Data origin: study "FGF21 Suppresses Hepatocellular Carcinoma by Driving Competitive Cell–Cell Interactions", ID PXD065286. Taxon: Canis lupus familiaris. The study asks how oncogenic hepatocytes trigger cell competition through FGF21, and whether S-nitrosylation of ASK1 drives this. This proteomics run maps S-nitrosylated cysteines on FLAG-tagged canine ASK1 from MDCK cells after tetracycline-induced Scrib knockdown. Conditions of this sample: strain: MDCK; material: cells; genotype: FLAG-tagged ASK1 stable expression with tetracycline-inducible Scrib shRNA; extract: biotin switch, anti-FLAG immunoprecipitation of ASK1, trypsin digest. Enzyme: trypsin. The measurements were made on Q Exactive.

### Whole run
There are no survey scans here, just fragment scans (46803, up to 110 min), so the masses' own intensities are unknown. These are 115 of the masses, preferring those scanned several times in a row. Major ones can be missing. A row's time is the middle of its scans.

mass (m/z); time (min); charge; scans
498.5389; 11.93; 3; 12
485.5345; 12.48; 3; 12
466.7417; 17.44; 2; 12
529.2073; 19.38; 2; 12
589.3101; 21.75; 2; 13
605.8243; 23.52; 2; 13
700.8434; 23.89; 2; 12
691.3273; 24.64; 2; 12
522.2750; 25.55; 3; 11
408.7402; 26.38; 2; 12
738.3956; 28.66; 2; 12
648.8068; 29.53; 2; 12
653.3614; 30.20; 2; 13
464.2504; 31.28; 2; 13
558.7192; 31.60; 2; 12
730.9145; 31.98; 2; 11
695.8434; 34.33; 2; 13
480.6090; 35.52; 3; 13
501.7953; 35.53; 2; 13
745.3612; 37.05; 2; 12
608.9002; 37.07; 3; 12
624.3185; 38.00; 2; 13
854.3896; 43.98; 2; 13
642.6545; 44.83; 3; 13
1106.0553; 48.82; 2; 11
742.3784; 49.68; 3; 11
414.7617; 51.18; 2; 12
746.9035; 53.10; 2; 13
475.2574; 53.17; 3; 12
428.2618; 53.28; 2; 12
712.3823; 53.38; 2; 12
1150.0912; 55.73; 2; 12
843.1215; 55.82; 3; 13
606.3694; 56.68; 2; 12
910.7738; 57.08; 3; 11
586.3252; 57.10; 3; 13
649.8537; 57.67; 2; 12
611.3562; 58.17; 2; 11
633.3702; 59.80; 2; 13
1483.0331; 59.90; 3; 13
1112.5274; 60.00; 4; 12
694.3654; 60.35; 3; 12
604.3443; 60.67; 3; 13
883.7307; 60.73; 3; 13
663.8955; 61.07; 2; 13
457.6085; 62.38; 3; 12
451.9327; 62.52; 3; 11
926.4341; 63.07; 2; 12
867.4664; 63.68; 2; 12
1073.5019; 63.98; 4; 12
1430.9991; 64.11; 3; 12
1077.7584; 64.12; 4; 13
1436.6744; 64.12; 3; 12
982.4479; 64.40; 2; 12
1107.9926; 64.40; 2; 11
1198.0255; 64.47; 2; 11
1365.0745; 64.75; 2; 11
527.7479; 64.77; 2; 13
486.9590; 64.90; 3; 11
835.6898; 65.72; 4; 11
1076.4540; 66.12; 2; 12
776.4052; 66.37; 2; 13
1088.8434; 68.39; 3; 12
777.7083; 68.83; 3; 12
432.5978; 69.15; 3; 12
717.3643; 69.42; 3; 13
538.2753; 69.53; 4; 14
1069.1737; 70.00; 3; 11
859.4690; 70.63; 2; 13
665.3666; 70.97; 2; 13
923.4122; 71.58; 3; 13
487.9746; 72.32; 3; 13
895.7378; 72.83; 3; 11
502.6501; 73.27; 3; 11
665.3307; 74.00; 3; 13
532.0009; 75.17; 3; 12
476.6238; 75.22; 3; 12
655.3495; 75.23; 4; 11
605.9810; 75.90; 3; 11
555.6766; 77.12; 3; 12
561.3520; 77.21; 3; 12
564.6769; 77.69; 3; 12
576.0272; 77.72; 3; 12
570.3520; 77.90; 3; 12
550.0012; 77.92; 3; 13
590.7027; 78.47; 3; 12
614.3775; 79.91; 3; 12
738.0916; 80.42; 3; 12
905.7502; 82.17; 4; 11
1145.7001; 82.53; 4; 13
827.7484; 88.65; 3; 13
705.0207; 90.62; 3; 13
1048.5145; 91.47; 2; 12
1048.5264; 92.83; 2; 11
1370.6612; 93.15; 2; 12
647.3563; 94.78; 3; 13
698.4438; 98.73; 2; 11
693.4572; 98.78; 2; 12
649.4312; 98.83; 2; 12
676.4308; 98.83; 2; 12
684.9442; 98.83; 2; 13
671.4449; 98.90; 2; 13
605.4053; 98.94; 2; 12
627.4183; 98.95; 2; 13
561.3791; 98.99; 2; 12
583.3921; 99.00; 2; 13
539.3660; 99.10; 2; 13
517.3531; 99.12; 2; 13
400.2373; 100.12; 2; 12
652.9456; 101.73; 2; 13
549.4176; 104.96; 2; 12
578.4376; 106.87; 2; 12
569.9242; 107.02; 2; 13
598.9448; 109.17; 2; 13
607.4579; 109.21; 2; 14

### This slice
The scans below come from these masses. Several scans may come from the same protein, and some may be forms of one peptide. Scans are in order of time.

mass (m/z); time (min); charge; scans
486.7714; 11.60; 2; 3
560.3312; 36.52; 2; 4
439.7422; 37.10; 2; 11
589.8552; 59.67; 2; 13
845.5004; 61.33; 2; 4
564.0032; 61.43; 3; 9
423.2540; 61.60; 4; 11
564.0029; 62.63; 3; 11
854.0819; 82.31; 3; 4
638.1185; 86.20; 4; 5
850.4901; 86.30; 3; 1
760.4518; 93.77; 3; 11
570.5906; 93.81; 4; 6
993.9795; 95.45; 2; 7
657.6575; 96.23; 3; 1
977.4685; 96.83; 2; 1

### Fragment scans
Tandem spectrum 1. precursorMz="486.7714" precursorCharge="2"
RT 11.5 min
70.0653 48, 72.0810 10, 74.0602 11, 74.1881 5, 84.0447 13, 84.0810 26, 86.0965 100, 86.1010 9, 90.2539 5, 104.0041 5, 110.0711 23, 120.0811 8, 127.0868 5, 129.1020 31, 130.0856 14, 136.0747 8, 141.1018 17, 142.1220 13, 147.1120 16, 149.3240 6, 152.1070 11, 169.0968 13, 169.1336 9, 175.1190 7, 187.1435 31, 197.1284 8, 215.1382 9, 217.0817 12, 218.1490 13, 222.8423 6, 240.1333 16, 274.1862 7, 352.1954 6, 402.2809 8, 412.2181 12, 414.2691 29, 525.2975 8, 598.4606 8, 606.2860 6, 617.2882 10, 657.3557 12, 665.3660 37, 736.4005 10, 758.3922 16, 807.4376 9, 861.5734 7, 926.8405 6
Candidate peptides:
- LTTDQPVAK, 99%
Assigned peaks:
  70.0653 immonium P
  72.0810 immonium V
  74.0602 immonium T
  84.0447 immonium Q-NH3
  84.0810 immonium K-NH3
  86.0965 immonium L/I
  129.1020 y1-H2O
  130.0856 y1-NH3
  147.1120 y1
  187.1435 a2
  197.1284 b2-H2O
  215.1382 b2
  217.0817 int(TD)
  218.1490 y2
  414.2691 y4
  525.2975 y5-NH3
  657.3557 y6

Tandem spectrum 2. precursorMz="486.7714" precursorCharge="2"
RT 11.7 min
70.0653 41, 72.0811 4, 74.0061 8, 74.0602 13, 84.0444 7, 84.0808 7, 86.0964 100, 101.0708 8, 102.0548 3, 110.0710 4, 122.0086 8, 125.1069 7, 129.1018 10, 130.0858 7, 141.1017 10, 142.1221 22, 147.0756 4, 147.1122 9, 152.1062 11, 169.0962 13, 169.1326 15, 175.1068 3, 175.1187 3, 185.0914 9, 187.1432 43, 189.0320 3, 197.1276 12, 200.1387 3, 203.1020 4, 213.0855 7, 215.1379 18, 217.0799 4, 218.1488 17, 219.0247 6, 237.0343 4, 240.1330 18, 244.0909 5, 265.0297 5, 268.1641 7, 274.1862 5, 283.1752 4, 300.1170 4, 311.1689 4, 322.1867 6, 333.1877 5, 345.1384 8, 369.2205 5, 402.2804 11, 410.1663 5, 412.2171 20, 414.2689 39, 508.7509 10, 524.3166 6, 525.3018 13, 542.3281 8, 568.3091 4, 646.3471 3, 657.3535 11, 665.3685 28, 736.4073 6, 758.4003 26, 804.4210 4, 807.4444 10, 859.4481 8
Same precursor as scan 1 and at about the same time. Recurring here: scan 1's b2, y1, y2, y4 and y6.
Candidate peptides:
- LTTDQPVAK, 99%
Assigned peaks:
  70.0653 immonium P
  72.0811 immonium V
  74.0602 immonium T
  84.0444 immonium Q-NH3
  84.0808 immonium K-NH3
  86.0964 immonium L/I
  101.0708 immonium Q
  129.1018 y1-H2O
  130.0858 y1-NH3
  147.1122 y1
  175.1068 int(TT-CO)
  185.0914 int(TT-H2O)
  187.1432 a2
  197.1276 b2-H2O
  200.1387 y2-H2O
  203.1020 int(TT)
  215.1379 b2
  217.0799 int(TD)
  218.1488 y2
  244.0909 int(DQ)
  268.1641 int(PVA)
  345.1384 int(TDQ)
  414.2689 y4
  525.3018 y5-NH3
  542.3281 y5
  657.3535 y6
  758.4003 y7
  859.4481 y8

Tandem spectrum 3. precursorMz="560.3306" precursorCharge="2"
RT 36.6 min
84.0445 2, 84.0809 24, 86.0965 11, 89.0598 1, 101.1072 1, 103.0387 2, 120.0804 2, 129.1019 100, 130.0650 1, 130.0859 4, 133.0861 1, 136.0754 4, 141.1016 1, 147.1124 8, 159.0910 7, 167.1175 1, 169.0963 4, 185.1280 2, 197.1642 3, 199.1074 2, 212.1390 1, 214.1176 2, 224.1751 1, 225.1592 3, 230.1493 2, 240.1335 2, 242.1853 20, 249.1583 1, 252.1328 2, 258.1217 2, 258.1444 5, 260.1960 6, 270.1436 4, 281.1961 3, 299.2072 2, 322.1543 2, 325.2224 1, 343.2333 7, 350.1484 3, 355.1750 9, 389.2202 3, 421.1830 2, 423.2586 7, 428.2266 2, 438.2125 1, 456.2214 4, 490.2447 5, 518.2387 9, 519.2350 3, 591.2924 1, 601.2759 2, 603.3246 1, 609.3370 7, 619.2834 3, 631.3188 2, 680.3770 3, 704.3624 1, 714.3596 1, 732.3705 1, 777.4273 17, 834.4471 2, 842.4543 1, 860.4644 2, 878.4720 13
Candidate peptides:
- LKTPAWYLK, 99%
Assigned peaks:
  84.0809 immonium K-NH3
  86.0965 immonium L/I
  101.1072 immonium K
  129.1019 y1-H2O
  130.0859 y1-NH3
  136.0754 immonium Y
  147.1124 y1
  159.0910 immonium W
  224.1751 b2-H2O
  225.1592 b2-NH3
  242.1853 b2
  252.1328 int(TPA-H2O)
  260.1960 y2
  270.1436 int(TPA)
  325.2224 b3-H2O
  343.2333 b3
  355.1750 int(PAW)
  389.2202 y6++
  421.1830 int(AWY)
  423.2586 y3
  456.2214 int(TPAW)
  518.2387 int(PAWY)
  609.3370 y4
  631.3188 int(PAWYL)
  680.3770 y5
  777.4273 y6
  842.4543 b7-H2O
  860.4644 b7
  878.4720 y7

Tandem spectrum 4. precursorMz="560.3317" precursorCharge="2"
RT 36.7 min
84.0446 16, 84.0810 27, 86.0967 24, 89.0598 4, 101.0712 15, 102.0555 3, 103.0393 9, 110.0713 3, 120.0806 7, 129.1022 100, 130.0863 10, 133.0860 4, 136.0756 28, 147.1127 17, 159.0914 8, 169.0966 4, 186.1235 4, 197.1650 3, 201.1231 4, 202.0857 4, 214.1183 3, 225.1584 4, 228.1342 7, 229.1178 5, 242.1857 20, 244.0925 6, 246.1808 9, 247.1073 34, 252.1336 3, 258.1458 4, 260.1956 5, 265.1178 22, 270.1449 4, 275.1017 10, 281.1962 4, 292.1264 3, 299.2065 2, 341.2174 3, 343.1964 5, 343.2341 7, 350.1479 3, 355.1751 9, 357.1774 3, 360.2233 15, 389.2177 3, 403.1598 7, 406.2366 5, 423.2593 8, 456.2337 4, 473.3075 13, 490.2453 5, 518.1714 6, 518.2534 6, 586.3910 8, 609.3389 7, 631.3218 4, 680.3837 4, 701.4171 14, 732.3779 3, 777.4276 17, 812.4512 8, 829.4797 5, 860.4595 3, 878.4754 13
Same precursor as scan 3 and at about the same time. Shared peaks include scan 3's b7, y1, y2, y3, y4, y6, y6++ and y7.
Candidate peptides:
- LKTPAWYLK, 99%
Assigned peaks:
  84.0810 immonium K-NH3
  86.0967 immonium L/I
  129.1022 y1-H2O
  130.0863 y1-NH3
  136.0756 immonium Y
  147.1127 y1
  159.0914 immonium W
  225.1584 b2-NH3
  242.1857 b2
  252.1336 int(TPA-H2O)
  260.1956 y2
  270.1449 int(TPA)
  343.2341 b3
  355.1751 int(PAW)
  389.2177 y6++
  406.2366 y3-NH3
  423.2593 y3
  609.3389 y4
  631.3218 int(PAWYL)
  777.4276 y6
  860.4595 b7
  878.4754 y7
Likely also present: EYQDLLNVK, 2+, precursor 561.29. Ions: y2 246.1808, y3 360.2233, y4 473.3075, y5 586.3910, y6 701.4171, y7 829.4797

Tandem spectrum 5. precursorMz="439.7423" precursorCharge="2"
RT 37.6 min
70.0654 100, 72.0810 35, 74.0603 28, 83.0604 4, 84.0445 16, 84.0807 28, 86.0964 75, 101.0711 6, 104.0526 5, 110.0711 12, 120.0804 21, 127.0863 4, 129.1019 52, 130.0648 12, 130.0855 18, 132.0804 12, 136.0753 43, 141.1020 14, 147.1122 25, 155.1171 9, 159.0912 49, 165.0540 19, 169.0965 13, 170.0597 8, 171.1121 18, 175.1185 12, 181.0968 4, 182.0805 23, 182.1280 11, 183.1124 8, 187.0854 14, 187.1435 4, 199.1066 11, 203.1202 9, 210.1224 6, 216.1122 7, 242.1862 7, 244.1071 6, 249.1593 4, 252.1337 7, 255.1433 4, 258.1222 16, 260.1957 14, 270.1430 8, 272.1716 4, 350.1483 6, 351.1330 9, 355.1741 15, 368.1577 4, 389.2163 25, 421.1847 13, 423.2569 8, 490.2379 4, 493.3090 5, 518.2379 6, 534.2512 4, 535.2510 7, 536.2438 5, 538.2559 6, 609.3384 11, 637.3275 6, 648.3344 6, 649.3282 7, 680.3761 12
Against scan 3, the neutral mass is about 241.18 Da lighter. Recurring here: scan 3's y1, y2, y3, y4, y5 and y6++.
Candidate peptides:
- TPAWYLK, 99%
Assigned peaks:
  70.0654 immonium P
  74.0603 a1
  84.0807 immonium K-NH3
  86.0964 immonium L/I
  129.1019 y1-H2O
  130.0855 y1-NH3
  136.0753 immonium Y
  141.1020 int(PA-CO)
  147.1122 y1
  159.0912 immonium W
  169.0965 int(PA)
  171.1121 a2
  181.0968 b2-H2O
  199.1066 b2
  242.1862 y2-H2O
  252.1337 b3-H2O
  258.1222 int(AW)
  260.1957 y2
  270.1430 b3
  350.1483 int(WY)
  355.1741 int(PAW)
  389.2163 y6++
  421.1847 int(AWY)
  423.2569 y3
  518.2379 int(PAWY)
  609.3384 y4
  680.3761 y5

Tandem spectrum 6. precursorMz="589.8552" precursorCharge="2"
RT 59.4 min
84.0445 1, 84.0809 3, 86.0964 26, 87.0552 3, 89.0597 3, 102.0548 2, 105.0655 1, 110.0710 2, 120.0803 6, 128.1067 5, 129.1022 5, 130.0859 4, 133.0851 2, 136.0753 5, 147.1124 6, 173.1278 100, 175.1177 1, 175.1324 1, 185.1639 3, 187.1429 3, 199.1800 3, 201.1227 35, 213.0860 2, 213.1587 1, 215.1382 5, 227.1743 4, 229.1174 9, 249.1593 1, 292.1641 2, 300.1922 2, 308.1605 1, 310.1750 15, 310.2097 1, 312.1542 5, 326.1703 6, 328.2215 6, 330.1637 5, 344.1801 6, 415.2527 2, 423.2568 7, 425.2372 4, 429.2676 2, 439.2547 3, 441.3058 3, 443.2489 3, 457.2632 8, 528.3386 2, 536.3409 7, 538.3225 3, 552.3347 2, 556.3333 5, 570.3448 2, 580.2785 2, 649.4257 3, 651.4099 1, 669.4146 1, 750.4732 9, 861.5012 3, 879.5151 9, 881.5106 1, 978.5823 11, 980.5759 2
Candidate peptides:
- SIVETILIYK, 99%
Assigned peaks:
  84.0445 immonium E-H2O
  84.0809 immonium K-NH3
  86.0964 immonium L/I
  102.0548 immonium E
  129.1022 y1-H2O
  130.0859 y1-NH3
  136.0753 immonium Y
  147.1124 y1
  173.1278 a2
  185.1639 int(IV-CO)
  187.1429 int(TI-CO)
  199.1800 int(IL-CO)
  201.1227 b2
  213.1587 int(IV)
  215.1382 int(TI)
  227.1743 int(IL)
  229.1174 int(VE)
  292.1641 y2-H2O
  300.1922 b3
  310.1750 y2
  310.2097 int(TIL-H2O)
  312.1542 int(VET-H2O)
  326.1703 int(ETI-H2O)
  328.2215 int(TIL)
  330.1637 int(VET)
  344.1801 int(ETI)
  423.2568 y3
  441.3058 int(TILI)
  443.2489 int(IVET)
  457.2632 int(ETIL)
  536.3409 y4
  649.4257 y5
  750.4732 y6
  861.5012 y7-H2O
  879.5151 y7
  978.5823 y8

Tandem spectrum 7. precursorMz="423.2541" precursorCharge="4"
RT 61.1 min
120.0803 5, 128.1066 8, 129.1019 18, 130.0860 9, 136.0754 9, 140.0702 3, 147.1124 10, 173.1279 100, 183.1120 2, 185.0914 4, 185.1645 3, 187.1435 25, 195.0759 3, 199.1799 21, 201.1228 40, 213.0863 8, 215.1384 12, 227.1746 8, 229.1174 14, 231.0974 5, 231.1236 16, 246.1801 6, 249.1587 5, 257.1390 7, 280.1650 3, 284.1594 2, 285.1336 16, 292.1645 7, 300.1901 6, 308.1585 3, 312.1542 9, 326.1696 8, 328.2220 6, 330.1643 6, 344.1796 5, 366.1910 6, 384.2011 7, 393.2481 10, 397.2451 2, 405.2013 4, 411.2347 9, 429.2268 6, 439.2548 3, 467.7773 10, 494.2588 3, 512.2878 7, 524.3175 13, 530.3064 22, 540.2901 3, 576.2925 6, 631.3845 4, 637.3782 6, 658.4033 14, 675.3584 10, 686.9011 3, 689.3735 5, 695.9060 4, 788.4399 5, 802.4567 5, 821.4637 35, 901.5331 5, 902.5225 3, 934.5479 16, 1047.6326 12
Relative to scan 6, this peptide measures about 511.29 Da heavier. Recurring here: scan 6's b2, b3 and y1. Shifted by that mass: scan 6's y2 to 821.4637 (y6 here), y3 to 934.5479 (y7 here), y4 to 1047.6326 (y8 here).
Candidate peptides:
- SIVETILIYKHFVK, 99%
Assigned peaks:
  120.0803 immonium F
  129.1019 y1-H2O
  130.0860 y1-NH3
  136.0754 immonium Y
  147.1124 y1
  173.1279 a2
  183.1120 b2-H2O
  187.1435 int(TI-CO)
  199.1799 int(IL-CO)
  201.1228 b2
  213.0863 int(ET-H2O)
  215.1384 int(TI)
  227.1746 int(IL)
  229.1174 int(VE)
  231.0974 int(ET)
  246.1801 y2
  257.1390 int(HF-CO)
  285.1336 int(HF)
  292.1645 int(YK)
  300.1901 b3
  312.1542 int(VET-H2O)
  326.1696 int(ETI-H2O)
  328.2220 int(TIL)
  330.1643 int(VET)
  344.1796 int(ETI)
  384.2011 int(HFV)
  393.2481 y3
  411.2347 y6++
  467.7773 y7++
  524.3175 y8++
  530.3064 y4
  576.2925 int(YKHF)
  631.3845 y10++
  658.4033 y5
  686.9011 y11-H2O++
  695.9060 y11++
  821.4637 y6
  934.5479 y7
  1047.6326 y8

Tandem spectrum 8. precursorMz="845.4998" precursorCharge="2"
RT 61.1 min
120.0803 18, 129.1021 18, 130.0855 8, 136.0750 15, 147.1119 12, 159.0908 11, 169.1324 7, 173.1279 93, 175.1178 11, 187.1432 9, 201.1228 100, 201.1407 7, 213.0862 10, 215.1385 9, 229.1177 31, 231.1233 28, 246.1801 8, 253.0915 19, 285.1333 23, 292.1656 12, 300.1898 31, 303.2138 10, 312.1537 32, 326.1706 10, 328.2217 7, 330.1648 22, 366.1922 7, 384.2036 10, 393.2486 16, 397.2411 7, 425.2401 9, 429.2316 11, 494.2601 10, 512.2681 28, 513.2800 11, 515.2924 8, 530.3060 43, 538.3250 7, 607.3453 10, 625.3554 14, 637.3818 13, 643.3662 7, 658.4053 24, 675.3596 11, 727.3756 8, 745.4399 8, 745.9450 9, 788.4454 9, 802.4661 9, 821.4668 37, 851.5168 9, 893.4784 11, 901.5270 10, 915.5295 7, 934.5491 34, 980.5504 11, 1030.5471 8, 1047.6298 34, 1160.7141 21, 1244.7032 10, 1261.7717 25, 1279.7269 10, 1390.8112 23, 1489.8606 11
Same neutral mass as scan 7, in a different charge state and at about the same time. The peaks in common include that scan's y1, y2, y3, y4, y5, y6, y7 and y8.
Candidate peptides:
- SIVETILIYKHFVK, 99%
Assigned peaks:
  120.0803 immonium F
  129.1021 y1-H2O
  130.0855 y1-NH3
  136.0750 immonium Y
  147.1119 y1
  173.1279 a2
  187.1432 int(TI-CO)
  201.1228 b2
  215.1385 int(TI)
  229.1177 int(VE)
  246.1801 y2
  285.1333 int(HF)
  292.1656 int(YK)
  300.1898 b3
  312.1537 int(VET-H2O)
  328.2217 int(TIL)
  330.1648 int(VET)
  384.2036 int(HFV)
  393.2486 y3
  429.2316 b4
  512.2681 b5-H2O
  513.2800 y4-NH3
  530.3060 y4
  625.3554 b6-H2O
  643.3662 b6
  658.4053 y5
  745.4399 y12++
  745.9450 y12++ isotope
  821.4668 y6
  851.5168 b8-H2O
  934.5491 y7
  1047.6298 y8
  1261.7717 y10
  1279.7269 b11-H2O
  1390.8112 y11
  1489.8606 y12

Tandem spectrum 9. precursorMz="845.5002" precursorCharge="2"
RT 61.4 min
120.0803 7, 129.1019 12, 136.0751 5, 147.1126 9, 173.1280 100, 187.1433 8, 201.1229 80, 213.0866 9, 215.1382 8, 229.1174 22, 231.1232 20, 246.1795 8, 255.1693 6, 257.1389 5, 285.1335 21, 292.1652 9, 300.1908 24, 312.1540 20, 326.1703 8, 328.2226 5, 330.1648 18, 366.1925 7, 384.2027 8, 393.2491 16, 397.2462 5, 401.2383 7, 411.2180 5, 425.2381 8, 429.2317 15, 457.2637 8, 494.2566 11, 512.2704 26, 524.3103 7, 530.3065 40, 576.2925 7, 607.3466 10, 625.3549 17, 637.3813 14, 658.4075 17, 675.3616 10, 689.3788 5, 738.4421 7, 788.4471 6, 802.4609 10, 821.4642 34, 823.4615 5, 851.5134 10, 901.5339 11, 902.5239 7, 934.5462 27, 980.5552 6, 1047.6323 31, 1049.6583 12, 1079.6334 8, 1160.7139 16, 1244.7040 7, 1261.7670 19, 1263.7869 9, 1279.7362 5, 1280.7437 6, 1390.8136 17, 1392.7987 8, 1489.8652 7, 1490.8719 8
Same precursor as scan 8 and at about the same time. Recurring here: that scan's y4, y5, y6, y7, y8, y10, y11 and y12.
Candidate peptides:
- SIVETILIYKHFVK, 99%
Assigned peaks:
  120.0803 immonium F
  129.1019 y1-H2O
  136.0751 immonium Y
  147.1126 y1
  173.1280 a2
  187.1433 int(TI-CO)
  201.1229 b2
  215.1382 int(TI)
  229.1174 int(VE)
  246.1795 y2
  257.1389 int(HF-CO)
  285.1335 int(HF)
  292.1652 int(YK)
  300.1908 b3
  312.1540 int(VET-H2O)
  328.2226 int(TIL)
  330.1648 int(VET)
  384.2027 int(HFV)
  393.2491 y3
  401.2383 a4
  411.2180 b4-H2O
  429.2317 b4
  457.2637 int(ETIL)
  512.2704 b5-H2O
  530.3065 y4
  576.2925 int(YKHF)
  625.3549 b6-H2O
  658.4075 y5
  738.4421 b7-H2O
  821.4642 y6
  851.5134 b8-H2O
  934.5462 y7
  1047.6323 y8
  1261.7670 y10
  1279.7362 b11-H2O
  1280.7437 b11-H2O isotope
  1390.8136 y11
  1489.8652 y12
  1490.8719 y12 isotope

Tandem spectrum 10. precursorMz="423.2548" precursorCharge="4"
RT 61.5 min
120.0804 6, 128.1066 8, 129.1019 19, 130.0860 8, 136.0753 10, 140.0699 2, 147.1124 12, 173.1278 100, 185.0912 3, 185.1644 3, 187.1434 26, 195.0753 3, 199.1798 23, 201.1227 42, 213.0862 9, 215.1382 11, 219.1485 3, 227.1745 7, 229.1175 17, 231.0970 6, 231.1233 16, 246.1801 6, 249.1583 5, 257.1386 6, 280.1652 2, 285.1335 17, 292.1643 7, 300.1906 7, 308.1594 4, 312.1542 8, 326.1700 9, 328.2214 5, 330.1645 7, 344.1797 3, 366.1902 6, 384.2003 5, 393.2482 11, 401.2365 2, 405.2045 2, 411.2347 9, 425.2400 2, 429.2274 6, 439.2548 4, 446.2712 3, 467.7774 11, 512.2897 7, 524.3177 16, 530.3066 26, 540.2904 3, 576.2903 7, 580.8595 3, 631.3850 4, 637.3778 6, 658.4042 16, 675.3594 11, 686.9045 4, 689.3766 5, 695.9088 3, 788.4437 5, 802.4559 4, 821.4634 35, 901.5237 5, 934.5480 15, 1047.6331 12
Same precursor as scan 7 and at about the same time. The peaks in common include scan 7's y6, y6++, y7, y7++, y8, y8++, y10++ and y11++.
Candidate peptides:
- SIVETILIYKHFVK, 99%
Assigned peaks:
  120.0804 immonium F
  129.1019 y1-H2O
  130.0860 y1-NH3
  136.0753 immonium Y
  147.1124 y1
  173.1278 a2
  187.1434 int(TI-CO)
  199.1798 int(IL-CO)
  201.1227 b2
  213.0862 int(ET-H2O)
  215.1382 int(TI)
  227.1745 int(IL)
  229.1175 int(VE)
  231.0970 int(ET)
  246.1801 y2
  257.1386 int(HF-CO)
  285.1335 int(HF)
  292.1643 int(YK)
  300.1906 b3
  312.1542 int(VET-H2O)
  326.1700 int(ETI-H2O)
  328.2214 int(TIL)
  330.1645 int(VET)
  344.1797 int(ETI)
  384.2003 int(HFV)
  393.2482 y3
  411.2347 y6++
  467.7774 y7++
  524.3177 y8++
  530.3066 y4
  576.2903 int(YKHF)
  631.3850 y10++
  658.4042 y5
  686.9045 y11-H2O++
  695.9088 y11++
  821.4634 y6
  934.5480 y7
  1047.6331 y8

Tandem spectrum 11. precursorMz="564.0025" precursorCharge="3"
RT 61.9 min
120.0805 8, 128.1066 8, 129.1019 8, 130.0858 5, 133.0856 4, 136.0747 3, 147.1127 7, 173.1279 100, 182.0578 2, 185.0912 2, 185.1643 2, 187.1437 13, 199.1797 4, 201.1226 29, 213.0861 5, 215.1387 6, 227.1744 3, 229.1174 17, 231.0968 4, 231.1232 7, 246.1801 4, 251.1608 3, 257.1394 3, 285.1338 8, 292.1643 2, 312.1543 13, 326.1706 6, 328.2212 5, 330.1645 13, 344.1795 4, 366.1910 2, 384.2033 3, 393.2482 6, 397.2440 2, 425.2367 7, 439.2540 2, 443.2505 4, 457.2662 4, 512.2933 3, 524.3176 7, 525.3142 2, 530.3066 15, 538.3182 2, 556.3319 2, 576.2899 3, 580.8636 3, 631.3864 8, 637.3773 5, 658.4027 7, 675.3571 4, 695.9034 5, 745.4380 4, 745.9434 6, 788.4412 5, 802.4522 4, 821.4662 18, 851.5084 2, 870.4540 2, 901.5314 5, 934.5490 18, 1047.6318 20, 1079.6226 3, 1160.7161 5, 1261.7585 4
The same neutral mass as scan 9, at another charge. Shared peaks include that scan's y2, y3, y4, y5, y6, y7, y8 and y10.
Candidate peptides:
- SIVETILIYKHFVK, 99%
Assigned peaks:
  120.0805 immonium F
  129.1019 y1-H2O
  130.0858 y1-NH3
  136.0747 immonium Y
  147.1127 y1
  173.1279 a2
  187.1437 int(TI-CO)
  199.1797 int(IL-CO)
  201.1226 b2
  213.0861 int(ET-H2O)
  215.1387 int(TI)
  227.1744 int(IL)
  229.1174 int(VE)
  231.0968 int(ET)
  246.1801 y2
  257.1394 int(HF-CO)
  285.1338 int(HF)
  292.1643 int(YK)
  312.1543 int(VET-H2O)
  326.1706 int(ETI-H2O)
  328.2212 int(TIL)
  330.1645 int(VET)
  344.1795 int(ETI)
  384.2033 int(HFV)
  393.2482 y3
  443.2505 int(IVET)
  457.2662 int(ETIL)
  512.2933 y4-H2O
  524.3176 y8++
  530.3066 y4
  576.2899 int(YKHF)
  580.8636 y9++
  631.3864 y10++
  658.4027 y5
  695.9034 y11++
  745.4380 y12++
  745.9434 y12++ isotope
  821.4662 y6
  851.5084 b8-H2O
  934.5490 y7
  1047.6318 y8
  1160.7161 y9
  1261.7585 y10

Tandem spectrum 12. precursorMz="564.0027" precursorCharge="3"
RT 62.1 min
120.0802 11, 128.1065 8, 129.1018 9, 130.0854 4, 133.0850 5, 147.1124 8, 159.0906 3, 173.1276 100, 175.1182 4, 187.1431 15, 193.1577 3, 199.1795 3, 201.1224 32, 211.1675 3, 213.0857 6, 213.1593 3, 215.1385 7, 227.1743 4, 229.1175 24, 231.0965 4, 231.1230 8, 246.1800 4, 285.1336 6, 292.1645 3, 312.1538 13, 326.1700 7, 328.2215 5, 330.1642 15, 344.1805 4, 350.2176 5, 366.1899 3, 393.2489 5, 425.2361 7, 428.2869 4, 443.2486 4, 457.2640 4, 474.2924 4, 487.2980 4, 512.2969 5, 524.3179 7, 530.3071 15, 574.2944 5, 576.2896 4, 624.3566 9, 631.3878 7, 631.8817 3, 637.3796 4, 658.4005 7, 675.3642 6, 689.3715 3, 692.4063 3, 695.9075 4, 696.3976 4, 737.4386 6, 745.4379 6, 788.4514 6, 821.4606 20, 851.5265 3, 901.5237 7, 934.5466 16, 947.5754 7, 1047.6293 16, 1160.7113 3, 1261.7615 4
The same neutral mass as scan 9, in a different charge state. The peaks in common include that scan's y2, y3, y4, y5, y6, y7, y8 and y10.
Candidate peptides:
- SIVETILIYKHFVK, 99%
Assigned peaks:
  120.0802 immonium F
  129.1018 y1-H2O
  130.0854 y1-NH3
  147.1124 y1
  173.1276 a2
  187.1431 int(TI-CO)
  199.1795 int(IL-CO)
  201.1224 b2
  213.0857 int(ET-H2O)
  213.1593 int(IV)
  215.1385 int(TI)
  227.1743 int(IL)
  229.1175 int(VE)
  231.0965 int(ET)
  246.1800 y2
  285.1336 int(HF)
  292.1645 int(YK)
  312.1538 int(VET-H2O)
  326.1700 int(ETI-H2O)
  328.2215 int(TIL)
  330.1642 int(VET)
  344.1805 int(ETI)
  393.2489 y3
  443.2486 int(IVET)
  457.2640 int(ETIL)
  512.2969 y4-H2O
  524.3179 y8++
  530.3071 y4
  576.2896 int(YKHF)
  631.3878 y10++
  658.4005 y5
  695.9075 y11++
  745.4379 y12++
  821.4606 y6
  851.5265 b8-H2O
  934.5466 y7
  1047.6293 y8
  1261.7615 y10

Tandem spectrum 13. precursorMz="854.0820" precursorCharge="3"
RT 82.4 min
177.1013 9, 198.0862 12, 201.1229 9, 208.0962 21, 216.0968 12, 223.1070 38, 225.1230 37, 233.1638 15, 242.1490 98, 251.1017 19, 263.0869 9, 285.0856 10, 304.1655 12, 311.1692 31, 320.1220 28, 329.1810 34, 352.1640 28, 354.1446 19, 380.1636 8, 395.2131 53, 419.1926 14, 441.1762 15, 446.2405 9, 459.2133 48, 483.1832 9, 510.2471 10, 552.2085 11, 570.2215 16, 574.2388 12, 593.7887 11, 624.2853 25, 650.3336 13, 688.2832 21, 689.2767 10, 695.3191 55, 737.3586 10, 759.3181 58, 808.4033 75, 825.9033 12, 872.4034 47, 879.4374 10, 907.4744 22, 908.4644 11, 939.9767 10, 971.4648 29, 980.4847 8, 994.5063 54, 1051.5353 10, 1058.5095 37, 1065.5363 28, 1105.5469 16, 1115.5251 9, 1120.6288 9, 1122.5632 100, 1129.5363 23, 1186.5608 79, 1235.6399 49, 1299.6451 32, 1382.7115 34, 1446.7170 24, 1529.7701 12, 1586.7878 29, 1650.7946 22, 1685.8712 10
Candidate peptides:
- LQSYW[Trp->Kynurenin]EVGFFLGASVLANDHM[Oxidation]R, 85%
Assigned peaks:
  198.0862 int(QS-H2O)
  216.0968 int(QS)
  223.1070 int(SY-CO)
  225.1230 b2-NH3
  242.1490 b2
  251.1017 int(SY)
  304.1655 int(VGF)
  311.1692 b3-H2O
  320.1220 int(W[Trp->Kynurenin]E)
  329.1810 b3
  352.1640 int(GFF)
  354.1446 int(YW[Trp->Kynurenin])
  380.1636 y6++
  395.2131 y3-CH4SO
  419.1926 int(W[Trp->Kynurenin]EV)
  441.1762 int(SYW[Trp->Kynurenin])
  459.2133 y3
  483.1832 int(YW[Trp->Kynurenin]E)
  570.2215 int(SYW[Trp->Kynurenin]E)
  574.2388 y4
  593.7887 y11++
  624.2853 y5-CH4SO
  650.3336 y12++
  688.2832 y5
  695.3191 y6-CH4SO
  759.3181 y6
  808.4033 y7-CH4SO
  825.9033 y15++
  872.4034 y7
  907.4744 y8-CH4SO
  971.4648 y8
  994.5063 y9-CH4SO
  1058.5095 y9
  1065.5363 y10-CH4SO
  1122.5632 y11-CH4SO
  1129.5363 y10
  1186.5608 y11
  1235.6399 y12-CH4SO
  1299.6451 y12
  1382.7115 y13-CH4SO
  1446.7170 y13
  1650.7946 y15
  1685.8712 y16-CH4SO

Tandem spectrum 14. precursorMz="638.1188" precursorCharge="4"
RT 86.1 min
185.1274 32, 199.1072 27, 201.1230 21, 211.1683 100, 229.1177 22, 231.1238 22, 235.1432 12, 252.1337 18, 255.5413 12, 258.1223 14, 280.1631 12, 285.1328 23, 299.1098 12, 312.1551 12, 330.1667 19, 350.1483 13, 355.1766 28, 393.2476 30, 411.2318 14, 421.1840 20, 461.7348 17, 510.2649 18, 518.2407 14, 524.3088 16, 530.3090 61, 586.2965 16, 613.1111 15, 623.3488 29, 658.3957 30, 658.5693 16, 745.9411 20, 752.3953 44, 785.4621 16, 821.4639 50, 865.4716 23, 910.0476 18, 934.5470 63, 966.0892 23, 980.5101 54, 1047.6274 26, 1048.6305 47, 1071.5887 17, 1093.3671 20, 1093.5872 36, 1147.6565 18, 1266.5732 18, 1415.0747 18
Relative to scan 10, this peptide measures about 859.46 Da heavier. Recurring here: that scan's y3, y4, y5, y6, y6++, y7 and y8.
Candidate peptides:
- TPAWYLKSIVETILIYKHFVK, 90%
Assigned peaks:
  199.1072 b2
  252.1337 b3-H2O
  312.1551 int(VET-H2O)
  330.1667 int(VET)
  355.1766 int(PAW)
  393.2476 y3
  411.2318 y6++
  421.1840 int(AWY)
  518.2407 int(PAWY)
  530.3090 y4
  658.3957 y5
  821.4639 y6
  934.5470 y7
  966.0892 y16++
  1047.6274 y8

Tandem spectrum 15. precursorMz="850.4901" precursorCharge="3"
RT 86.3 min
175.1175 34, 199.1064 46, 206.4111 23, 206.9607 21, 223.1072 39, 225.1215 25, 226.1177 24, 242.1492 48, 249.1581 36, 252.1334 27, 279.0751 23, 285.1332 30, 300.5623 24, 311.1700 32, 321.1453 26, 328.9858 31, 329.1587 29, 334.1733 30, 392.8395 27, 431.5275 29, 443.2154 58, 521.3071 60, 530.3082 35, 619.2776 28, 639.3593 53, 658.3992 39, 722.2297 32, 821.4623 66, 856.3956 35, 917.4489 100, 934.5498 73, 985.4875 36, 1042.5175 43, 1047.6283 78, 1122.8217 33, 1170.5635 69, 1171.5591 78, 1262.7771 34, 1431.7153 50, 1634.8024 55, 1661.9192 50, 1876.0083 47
Same neutral mass as scan 14, at another charge and at about the same time. Recurring here: scan 14's b2, y4, y5, y6, y7 and y8.
Candidate peptides:
- TPAWYLKSIVETILIYKHFVK, 90%
Assigned peaks:
  199.1064 b2
  242.1492 a3
  252.1334 b3-H2O
  530.3082 y4
  619.2776 b5
  658.3992 y5
  821.4623 y6
  934.5498 y7
  1047.6283 y8

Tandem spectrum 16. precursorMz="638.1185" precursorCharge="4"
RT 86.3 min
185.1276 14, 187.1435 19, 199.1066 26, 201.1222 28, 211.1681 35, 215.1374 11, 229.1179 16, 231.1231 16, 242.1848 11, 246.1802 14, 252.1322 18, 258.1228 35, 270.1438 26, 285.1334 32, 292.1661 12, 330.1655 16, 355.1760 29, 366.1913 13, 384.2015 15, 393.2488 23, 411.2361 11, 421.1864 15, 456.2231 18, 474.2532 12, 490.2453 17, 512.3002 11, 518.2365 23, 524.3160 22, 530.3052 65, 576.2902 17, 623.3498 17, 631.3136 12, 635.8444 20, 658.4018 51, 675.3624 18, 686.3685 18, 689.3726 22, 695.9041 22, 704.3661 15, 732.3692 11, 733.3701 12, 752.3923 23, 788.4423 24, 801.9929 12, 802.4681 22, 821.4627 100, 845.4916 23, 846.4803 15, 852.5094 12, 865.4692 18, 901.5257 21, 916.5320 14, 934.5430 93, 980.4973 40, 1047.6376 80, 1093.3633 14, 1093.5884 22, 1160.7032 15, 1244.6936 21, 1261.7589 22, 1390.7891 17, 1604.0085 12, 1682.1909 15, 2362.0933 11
The same precursor as scan 14 and at about the same time. Recurring here: that scan's b2, y3, y4, y5, y6, y6++, y7 and y8.
Candidate peptides:
- TPAWYLKSIVETILIYKHFVK, 99%
Assigned peaks:
  187.1435 int(TI-CO)
  199.1066 b2
  201.1222 int(SI)
  215.1374 int(TI)
  229.1179 int(VE)
  242.1848 int(LK)
  246.1802 y2
  252.1322 b3-H2O
  258.1228 int(AW)
  270.1438 b3
  285.1334 int(HF)
  292.1661 int(YK)
  330.1655 int(VET)
  355.1760 int(PAW)
  384.2015 int(HFV)
  393.2488 y3
  411.2361 y6++
  421.1864 int(AWY)
  456.2231 b4
  474.2532 b8++
  518.2365 int(PAWY)
  524.3160 y8++
  530.3052 y4
  576.2902 int(YKHF)
  635.8444 b11-H2O++
  658.4018 y5
  686.3685 b12-H2O++
  695.9041 y11++
  732.3692 b6
  801.9929 y13++
  821.4627 y6
  845.4916 y14++
  934.5430 y7
  1047.6376 y8
  1160.7032 y9
  1261.7589 y10
  1390.7891 y11

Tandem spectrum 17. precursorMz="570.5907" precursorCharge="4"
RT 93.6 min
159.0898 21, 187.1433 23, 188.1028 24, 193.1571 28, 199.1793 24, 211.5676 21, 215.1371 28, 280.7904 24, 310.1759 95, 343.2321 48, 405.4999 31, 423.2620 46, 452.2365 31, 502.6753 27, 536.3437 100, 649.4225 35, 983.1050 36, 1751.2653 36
Compared with scan 6, this peptide measures about 1100.64 Da heavier. The peaks in common include scan 6's y2, y3, y4 and y5.
Candidate peptides:
- LKTPAWYLKSIVETILIYK, 90%
Assigned peaks:
  159.0898 immonium W
  187.1433 int(TI-CO)
  215.1371 int(TI)
  310.1759 y2
  343.2321 b3
  423.2620 y3
  536.3437 y4
  649.4225 y5

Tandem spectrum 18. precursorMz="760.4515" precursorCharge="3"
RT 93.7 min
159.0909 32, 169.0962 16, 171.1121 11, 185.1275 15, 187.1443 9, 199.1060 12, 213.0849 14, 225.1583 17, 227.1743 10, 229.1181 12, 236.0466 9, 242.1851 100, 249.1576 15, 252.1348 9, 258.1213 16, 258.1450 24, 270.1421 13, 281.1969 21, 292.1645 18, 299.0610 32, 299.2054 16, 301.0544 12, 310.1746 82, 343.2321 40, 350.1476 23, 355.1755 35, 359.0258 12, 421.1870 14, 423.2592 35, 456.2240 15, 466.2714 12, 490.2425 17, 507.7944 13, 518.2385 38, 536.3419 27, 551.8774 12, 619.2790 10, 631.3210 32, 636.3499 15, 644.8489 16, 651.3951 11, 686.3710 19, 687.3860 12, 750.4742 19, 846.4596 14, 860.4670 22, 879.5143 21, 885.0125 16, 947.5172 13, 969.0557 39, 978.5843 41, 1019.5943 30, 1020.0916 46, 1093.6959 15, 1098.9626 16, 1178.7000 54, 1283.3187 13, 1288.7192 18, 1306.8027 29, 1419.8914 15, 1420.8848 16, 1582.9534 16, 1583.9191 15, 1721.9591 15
Same neutral mass as scan 17, at another charge and at about the same time. Shared peaks include scan 17's b3, y2, y3 and y4.
Candidate peptides:
- LKTPAWYLKSIVETILIYK, 99%
Assigned peaks:
  159.0909 immonium W
  169.0962 int(PA)
  171.1121 int(TP-CO)
  199.1060 int(TP)
  225.1583 b2-NH3
  227.1743 int(IL)
  229.1181 int(VE)
  242.1851 b2
  252.1348 int(TPA-H2O)
  258.1213 int(AW)
  270.1421 int(TPA)
  292.1645 y2-H2O
  310.1746 y2
  343.2321 b3
  350.1476 int(WY)
  355.1755 int(PAW)
  421.1870 int(AWY)
  423.2592 y3
  456.2240 int(TPAW)
  518.2385 int(PAWY)
  536.3419 y4
  631.3210 int(PAWYL)
  750.4742 y6
  860.4670 b7
  879.5143 y7
  885.0125 y14++
  969.0557 y16++
  978.5843 y8
  1019.5943 y17++
  1020.0916 y17++ isotope
  1178.7000 y10
  1306.8027 y11
  1419.8914 y12
  1420.8848 y12 isotope
  1582.9534 y13

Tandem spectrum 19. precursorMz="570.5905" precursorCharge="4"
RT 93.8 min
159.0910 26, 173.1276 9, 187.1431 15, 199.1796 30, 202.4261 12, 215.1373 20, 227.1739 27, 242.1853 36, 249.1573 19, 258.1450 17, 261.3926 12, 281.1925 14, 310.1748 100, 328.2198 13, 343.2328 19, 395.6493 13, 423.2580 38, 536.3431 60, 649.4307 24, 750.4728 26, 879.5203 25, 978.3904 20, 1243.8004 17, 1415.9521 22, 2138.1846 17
Same neutral mass as scan 18, in a different charge state and at about the same time. Recurring here: scan 18's b2, b3, y2, y3, y4, y6 and y7.
Candidate peptides:
- LKTPAWYLKSIVETILIYK, 90%
Assigned peaks:
  159.0910 immonium W
  187.1431 int(TI-CO)
  199.1796 int(IL-CO)
  215.1373 int(TI)
  227.1739 int(IL)
  242.1853 b2
  310.1748 y2
  328.2198 int(TIL)
  343.2328 b3
  423.2580 y3
  536.3431 y4
  649.4307 y5
  750.4728 y6
  879.5203 y7

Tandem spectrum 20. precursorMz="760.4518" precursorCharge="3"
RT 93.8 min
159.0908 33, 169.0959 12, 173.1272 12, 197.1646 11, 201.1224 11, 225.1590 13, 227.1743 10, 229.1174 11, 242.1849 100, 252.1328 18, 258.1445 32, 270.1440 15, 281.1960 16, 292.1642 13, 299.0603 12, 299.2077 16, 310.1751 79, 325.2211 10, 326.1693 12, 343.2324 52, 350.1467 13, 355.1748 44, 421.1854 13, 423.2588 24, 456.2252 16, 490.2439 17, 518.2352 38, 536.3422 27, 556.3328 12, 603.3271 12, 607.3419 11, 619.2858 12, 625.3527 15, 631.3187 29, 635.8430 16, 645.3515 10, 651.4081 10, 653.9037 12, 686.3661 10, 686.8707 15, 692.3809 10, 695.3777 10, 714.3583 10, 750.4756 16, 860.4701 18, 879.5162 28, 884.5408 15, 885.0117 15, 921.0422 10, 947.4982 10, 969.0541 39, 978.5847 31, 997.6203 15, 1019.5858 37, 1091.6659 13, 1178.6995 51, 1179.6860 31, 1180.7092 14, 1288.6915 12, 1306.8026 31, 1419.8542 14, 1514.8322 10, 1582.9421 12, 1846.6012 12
The same neutral mass as scan 17, at another charge and at about the same time. Recurring here: scan 17's b3, y2, y3 and y4.
Candidate peptides:
- LKTPAWYLKSIVETILIYK, 99%
Assigned peaks:
  159.0908 immonium W
  169.0959 int(PA)
  173.1272 int(SI-CO)
  201.1224 int(SI)
  225.1590 b2-NH3
  227.1743 int(IL)
  229.1174 int(VE)
  242.1849 b2
  252.1328 int(TPA-H2O)
  270.1440 int(TPA)
  292.1642 y2-H2O
  310.1751 y2
  325.2211 y5++
  343.2324 b3
  350.1467 int(WY)
  355.1748 int(PAW)
  421.1854 int(AWY)
  423.2588 y3
  456.2252 int(TPAW)
  518.2352 int(PAWY)
  536.3422 y4
  631.3187 int(PAWYL)
  653.9037 y11++
  750.4756 y6
  860.4701 b7
  879.5162 y7
  885.0117 y14++
  969.0541 y16++
  978.5847 y8
  1019.5858 y17++
  1091.6659 y9
  1178.6995 y10
  1306.8026 y11
  1582.9421 y13

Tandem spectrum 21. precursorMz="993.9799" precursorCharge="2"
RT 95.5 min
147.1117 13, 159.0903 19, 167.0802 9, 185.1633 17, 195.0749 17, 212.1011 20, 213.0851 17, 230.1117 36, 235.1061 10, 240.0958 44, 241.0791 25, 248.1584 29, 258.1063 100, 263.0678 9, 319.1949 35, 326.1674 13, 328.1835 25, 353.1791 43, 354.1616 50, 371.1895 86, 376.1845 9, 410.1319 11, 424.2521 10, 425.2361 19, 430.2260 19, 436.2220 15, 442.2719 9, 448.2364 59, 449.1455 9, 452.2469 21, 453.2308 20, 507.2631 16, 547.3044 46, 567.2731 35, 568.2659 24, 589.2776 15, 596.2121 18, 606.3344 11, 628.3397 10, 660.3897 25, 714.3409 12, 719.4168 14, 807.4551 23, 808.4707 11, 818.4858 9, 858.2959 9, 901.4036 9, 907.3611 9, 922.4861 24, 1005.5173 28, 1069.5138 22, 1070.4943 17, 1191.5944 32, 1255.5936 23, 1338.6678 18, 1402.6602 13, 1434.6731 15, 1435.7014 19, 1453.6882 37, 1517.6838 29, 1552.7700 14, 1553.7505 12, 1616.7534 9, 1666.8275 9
Candidate peptides:
- QELVDFWM[Oxidation]DFLVEATK, 99%
Assigned peaks:
  147.1117 y1
  159.0903 immonium W
  230.1117 a2
  240.0958 b2-H2O
  241.0791 b2-NH3
  248.1584 y2
  258.1063 b2
  263.0678 int(M[Oxidation]D)
  319.1949 y3
  328.1835 int(LVD)
  353.1791 b3-H2O
  354.1616 b3-NH3
  371.1895 b3
  376.1845 int(DFL)
  410.1319 int(M[Oxidation]DF)
  430.2260 y4-H2O
  448.2364 y4
  449.1455 int(WM[Oxidation]D)
  452.2469 b4-H2O
  453.2308 b4-NH3
  547.3044 y5
  567.2731 b5-H2O
  596.2121 int(DFWM[Oxidation])
  660.3897 y6
  714.3409 b6-H2O
  807.4551 y7
  901.4036 b7-NH3
  922.4861 y8
  1005.5173 y9-CH4SO
  1069.5138 y9
  1191.5944 y10-CH4SO
  1255.5936 y10
  1338.6678 y11-CH4SO
  1402.6602 y11
  1453.6882 y12-CH4SO
  1517.6838 y12
  1616.7534 y13

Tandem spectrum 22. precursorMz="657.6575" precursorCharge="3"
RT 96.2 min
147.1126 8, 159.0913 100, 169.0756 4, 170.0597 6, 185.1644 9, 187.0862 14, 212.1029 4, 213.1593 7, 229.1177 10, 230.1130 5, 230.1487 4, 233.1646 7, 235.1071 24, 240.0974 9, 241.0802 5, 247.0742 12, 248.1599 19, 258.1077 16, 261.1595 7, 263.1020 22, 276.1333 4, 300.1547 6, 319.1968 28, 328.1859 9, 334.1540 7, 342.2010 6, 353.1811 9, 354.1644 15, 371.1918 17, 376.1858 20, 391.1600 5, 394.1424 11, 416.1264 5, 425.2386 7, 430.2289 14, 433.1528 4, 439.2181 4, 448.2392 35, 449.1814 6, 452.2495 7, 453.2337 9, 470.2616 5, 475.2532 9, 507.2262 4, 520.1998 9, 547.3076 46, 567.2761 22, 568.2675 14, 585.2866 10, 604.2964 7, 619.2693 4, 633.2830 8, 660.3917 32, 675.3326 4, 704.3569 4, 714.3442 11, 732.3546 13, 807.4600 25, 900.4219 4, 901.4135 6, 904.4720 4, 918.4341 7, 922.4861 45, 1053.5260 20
Against scan 21, the neutral mass is about 15.99 Da lighter. Shared peaks include that scan's y1, y2, y3, y4, y5, y6, y7 and y8. Moved by the same mass: that scan's y9 to 1053.5260.
Candidate peptides:
- QELVDFWMDFLVEATK, 99%
Assigned peaks:
  147.1126 y1
  159.0913 immonium W
  185.1644 int(LV-CO)
  213.1593 int(LV)
  229.1177 int(VE)
  230.1130 a2
  230.1487 y2-H2O
  233.1646 int(FL-CO)
  235.1071 int(DF-CO)
  240.0974 b2-H2O
  241.0802 b2-NH3
  247.0742 int(MD)
  248.1599 y2
  258.1077 b2
  261.1595 int(FL)
  263.1020 int(DF)
  300.1547 int(VEA)
  319.1968 y3
  328.1859 int(LVD)
  334.1540 int(FW)
  342.2010 int(ELV)
  353.1811 b3-H2O
  354.1644 b3-NH3
  371.1918 b3
  376.1858 int(DFL)
  394.1424 int(MDF)
  430.2289 y4-H2O
  433.1528 int(WMD)
  448.2392 y4
  449.1814 int(DFW)
  452.2495 b4-H2O
  453.2337 b4-NH3
  470.2616 b4
  475.2532 int(LVDF)
  507.2262 int(MDFL)
  547.3076 y5
  567.2761 b5-H2O
  585.2866 b5
  660.3917 y6
  704.3569 a6
  714.3442 b6-H2O
  732.3546 b6
  807.4600 y7
  900.4219 b7-H2O
  901.4135 b7-NH3
  904.4720 y8-H2O
  918.4341 b7
  922.4861 y8
  1053.5260 y9

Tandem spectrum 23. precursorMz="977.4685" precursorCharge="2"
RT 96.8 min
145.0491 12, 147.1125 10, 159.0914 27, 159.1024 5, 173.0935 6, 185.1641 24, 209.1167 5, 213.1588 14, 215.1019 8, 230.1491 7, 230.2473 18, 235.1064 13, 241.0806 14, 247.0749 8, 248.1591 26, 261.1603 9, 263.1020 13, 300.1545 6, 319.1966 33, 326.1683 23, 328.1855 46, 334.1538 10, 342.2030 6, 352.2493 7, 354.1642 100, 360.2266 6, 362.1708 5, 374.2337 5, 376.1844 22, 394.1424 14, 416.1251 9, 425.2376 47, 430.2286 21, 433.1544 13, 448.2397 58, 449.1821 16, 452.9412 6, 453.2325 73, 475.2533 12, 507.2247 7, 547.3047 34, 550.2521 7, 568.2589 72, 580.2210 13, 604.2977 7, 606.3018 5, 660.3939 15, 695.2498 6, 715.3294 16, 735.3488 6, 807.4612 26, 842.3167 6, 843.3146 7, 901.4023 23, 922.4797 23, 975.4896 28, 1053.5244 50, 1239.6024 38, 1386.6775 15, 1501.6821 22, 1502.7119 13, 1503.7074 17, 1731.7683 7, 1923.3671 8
Compared with scan 22, this peptide measures about 17.03 Da lighter. Shared peaks include that scan's y2, y3, y4, y5, y6, y7, y8 and y9. Moved by the same mass: scan 22's b2 to 241.0806, b3 to 354.1642, b4 to 453.2325, b5 to 568.2589, b6 to 715.3294.
Candidate peptides:
- [Gln->pyro-Glu]-QELVDFWMDFLVEATK, 99%
Assigned peaks:
  147.1125 y1
  159.0914 immonium W
  185.1641 int(LV-CO)
  213.1588 int(LV)
  215.1019 int(VD)
  230.1491 y2-H2O
  235.1064 int(DF-CO)
  241.0806 b2
  247.0749 int(MD)
  248.1591 y2
  261.1603 int(FL)
  263.1020 int(DF)
  300.1545 int(VEA)
  319.1966 y3
  326.1683 a3
  328.1855 int(LVD)
  334.1538 int(FW)
  342.2030 int(ELV)
  354.1642 b3
  360.2266 int(FLV)
  362.1708 int(VDF)
  376.1844 int(DFL)
  394.1424 int(MDF)
  425.2376 a4
  430.2286 y4-H2O
  433.1544 int(WMD)
  448.2397 y4
  449.1821 int(DFW)
  453.2325 b4
  475.2533 int(LVDF)
  507.2247 int(MDFL)
  547.3047 y5
  550.2521 b5-H2O
  568.2589 b5
  580.2210 int(DFWM)
  660.3939 y6
  715.3294 b6
  807.4612 y7
  901.4023 b7
  922.4797 y8
  1053.5244 y9
  1239.6024 y10
  1386.6775 y11
  1501.6821 y12

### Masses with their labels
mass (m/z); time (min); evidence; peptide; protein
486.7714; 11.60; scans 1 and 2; LTTDQPVAK; MAP3K5
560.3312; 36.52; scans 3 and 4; LKTPAWYLK; MAP3K5
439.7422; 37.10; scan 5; TPAWYLK; MAP3K5
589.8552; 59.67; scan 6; SIVETILIYK; MAP3K5
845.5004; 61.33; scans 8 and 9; SIVETILIYKHFVK; MAP3K5
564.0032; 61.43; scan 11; SIVETILIYKHFVK; MAP3K5
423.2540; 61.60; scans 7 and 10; SIVETILIYKHFVK; MAP3K5
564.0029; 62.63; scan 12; SIVETILIYKHFVK; MAP3K5
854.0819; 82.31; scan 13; LQSYW[Trp->Kynurenin]EVGFFLGASVLANDHM[Oxidation]R; MAP3K5
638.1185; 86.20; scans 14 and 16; TPAWYLKSIVETILIYKHFVK; MAP3K5
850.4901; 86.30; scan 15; TPAWYLKSIVETILIYKHFVK; MAP3K5
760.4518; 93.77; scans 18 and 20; LKTPAWYLKSIVETILIYK; MAP3K5
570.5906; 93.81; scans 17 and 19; LKTPAWYLKSIVETILIYK; MAP3K5
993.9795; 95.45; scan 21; QELVDFWM[Oxidation]DFLVEATK; MAP3K5
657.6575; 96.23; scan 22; QELVDFWMDFLVEATK; MAP3K5
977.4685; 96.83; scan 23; [Gln->pyro-Glu]-QELVDFWMDFLVEATK; MAP3K5

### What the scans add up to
- Scans 1, 2, 3, 4, 5, 6, 7, 8, 9, 10, 11, 12, 13, 14, 15, 16, 17, 18, 19, 20, 21, 22 and 23: 9 peptides of mitogen-activated protein kinase kinase kinase (MAP3K5, A0A8C0RVK6). These scans cover residues 464-485 and 496-543 of its 1366 residues.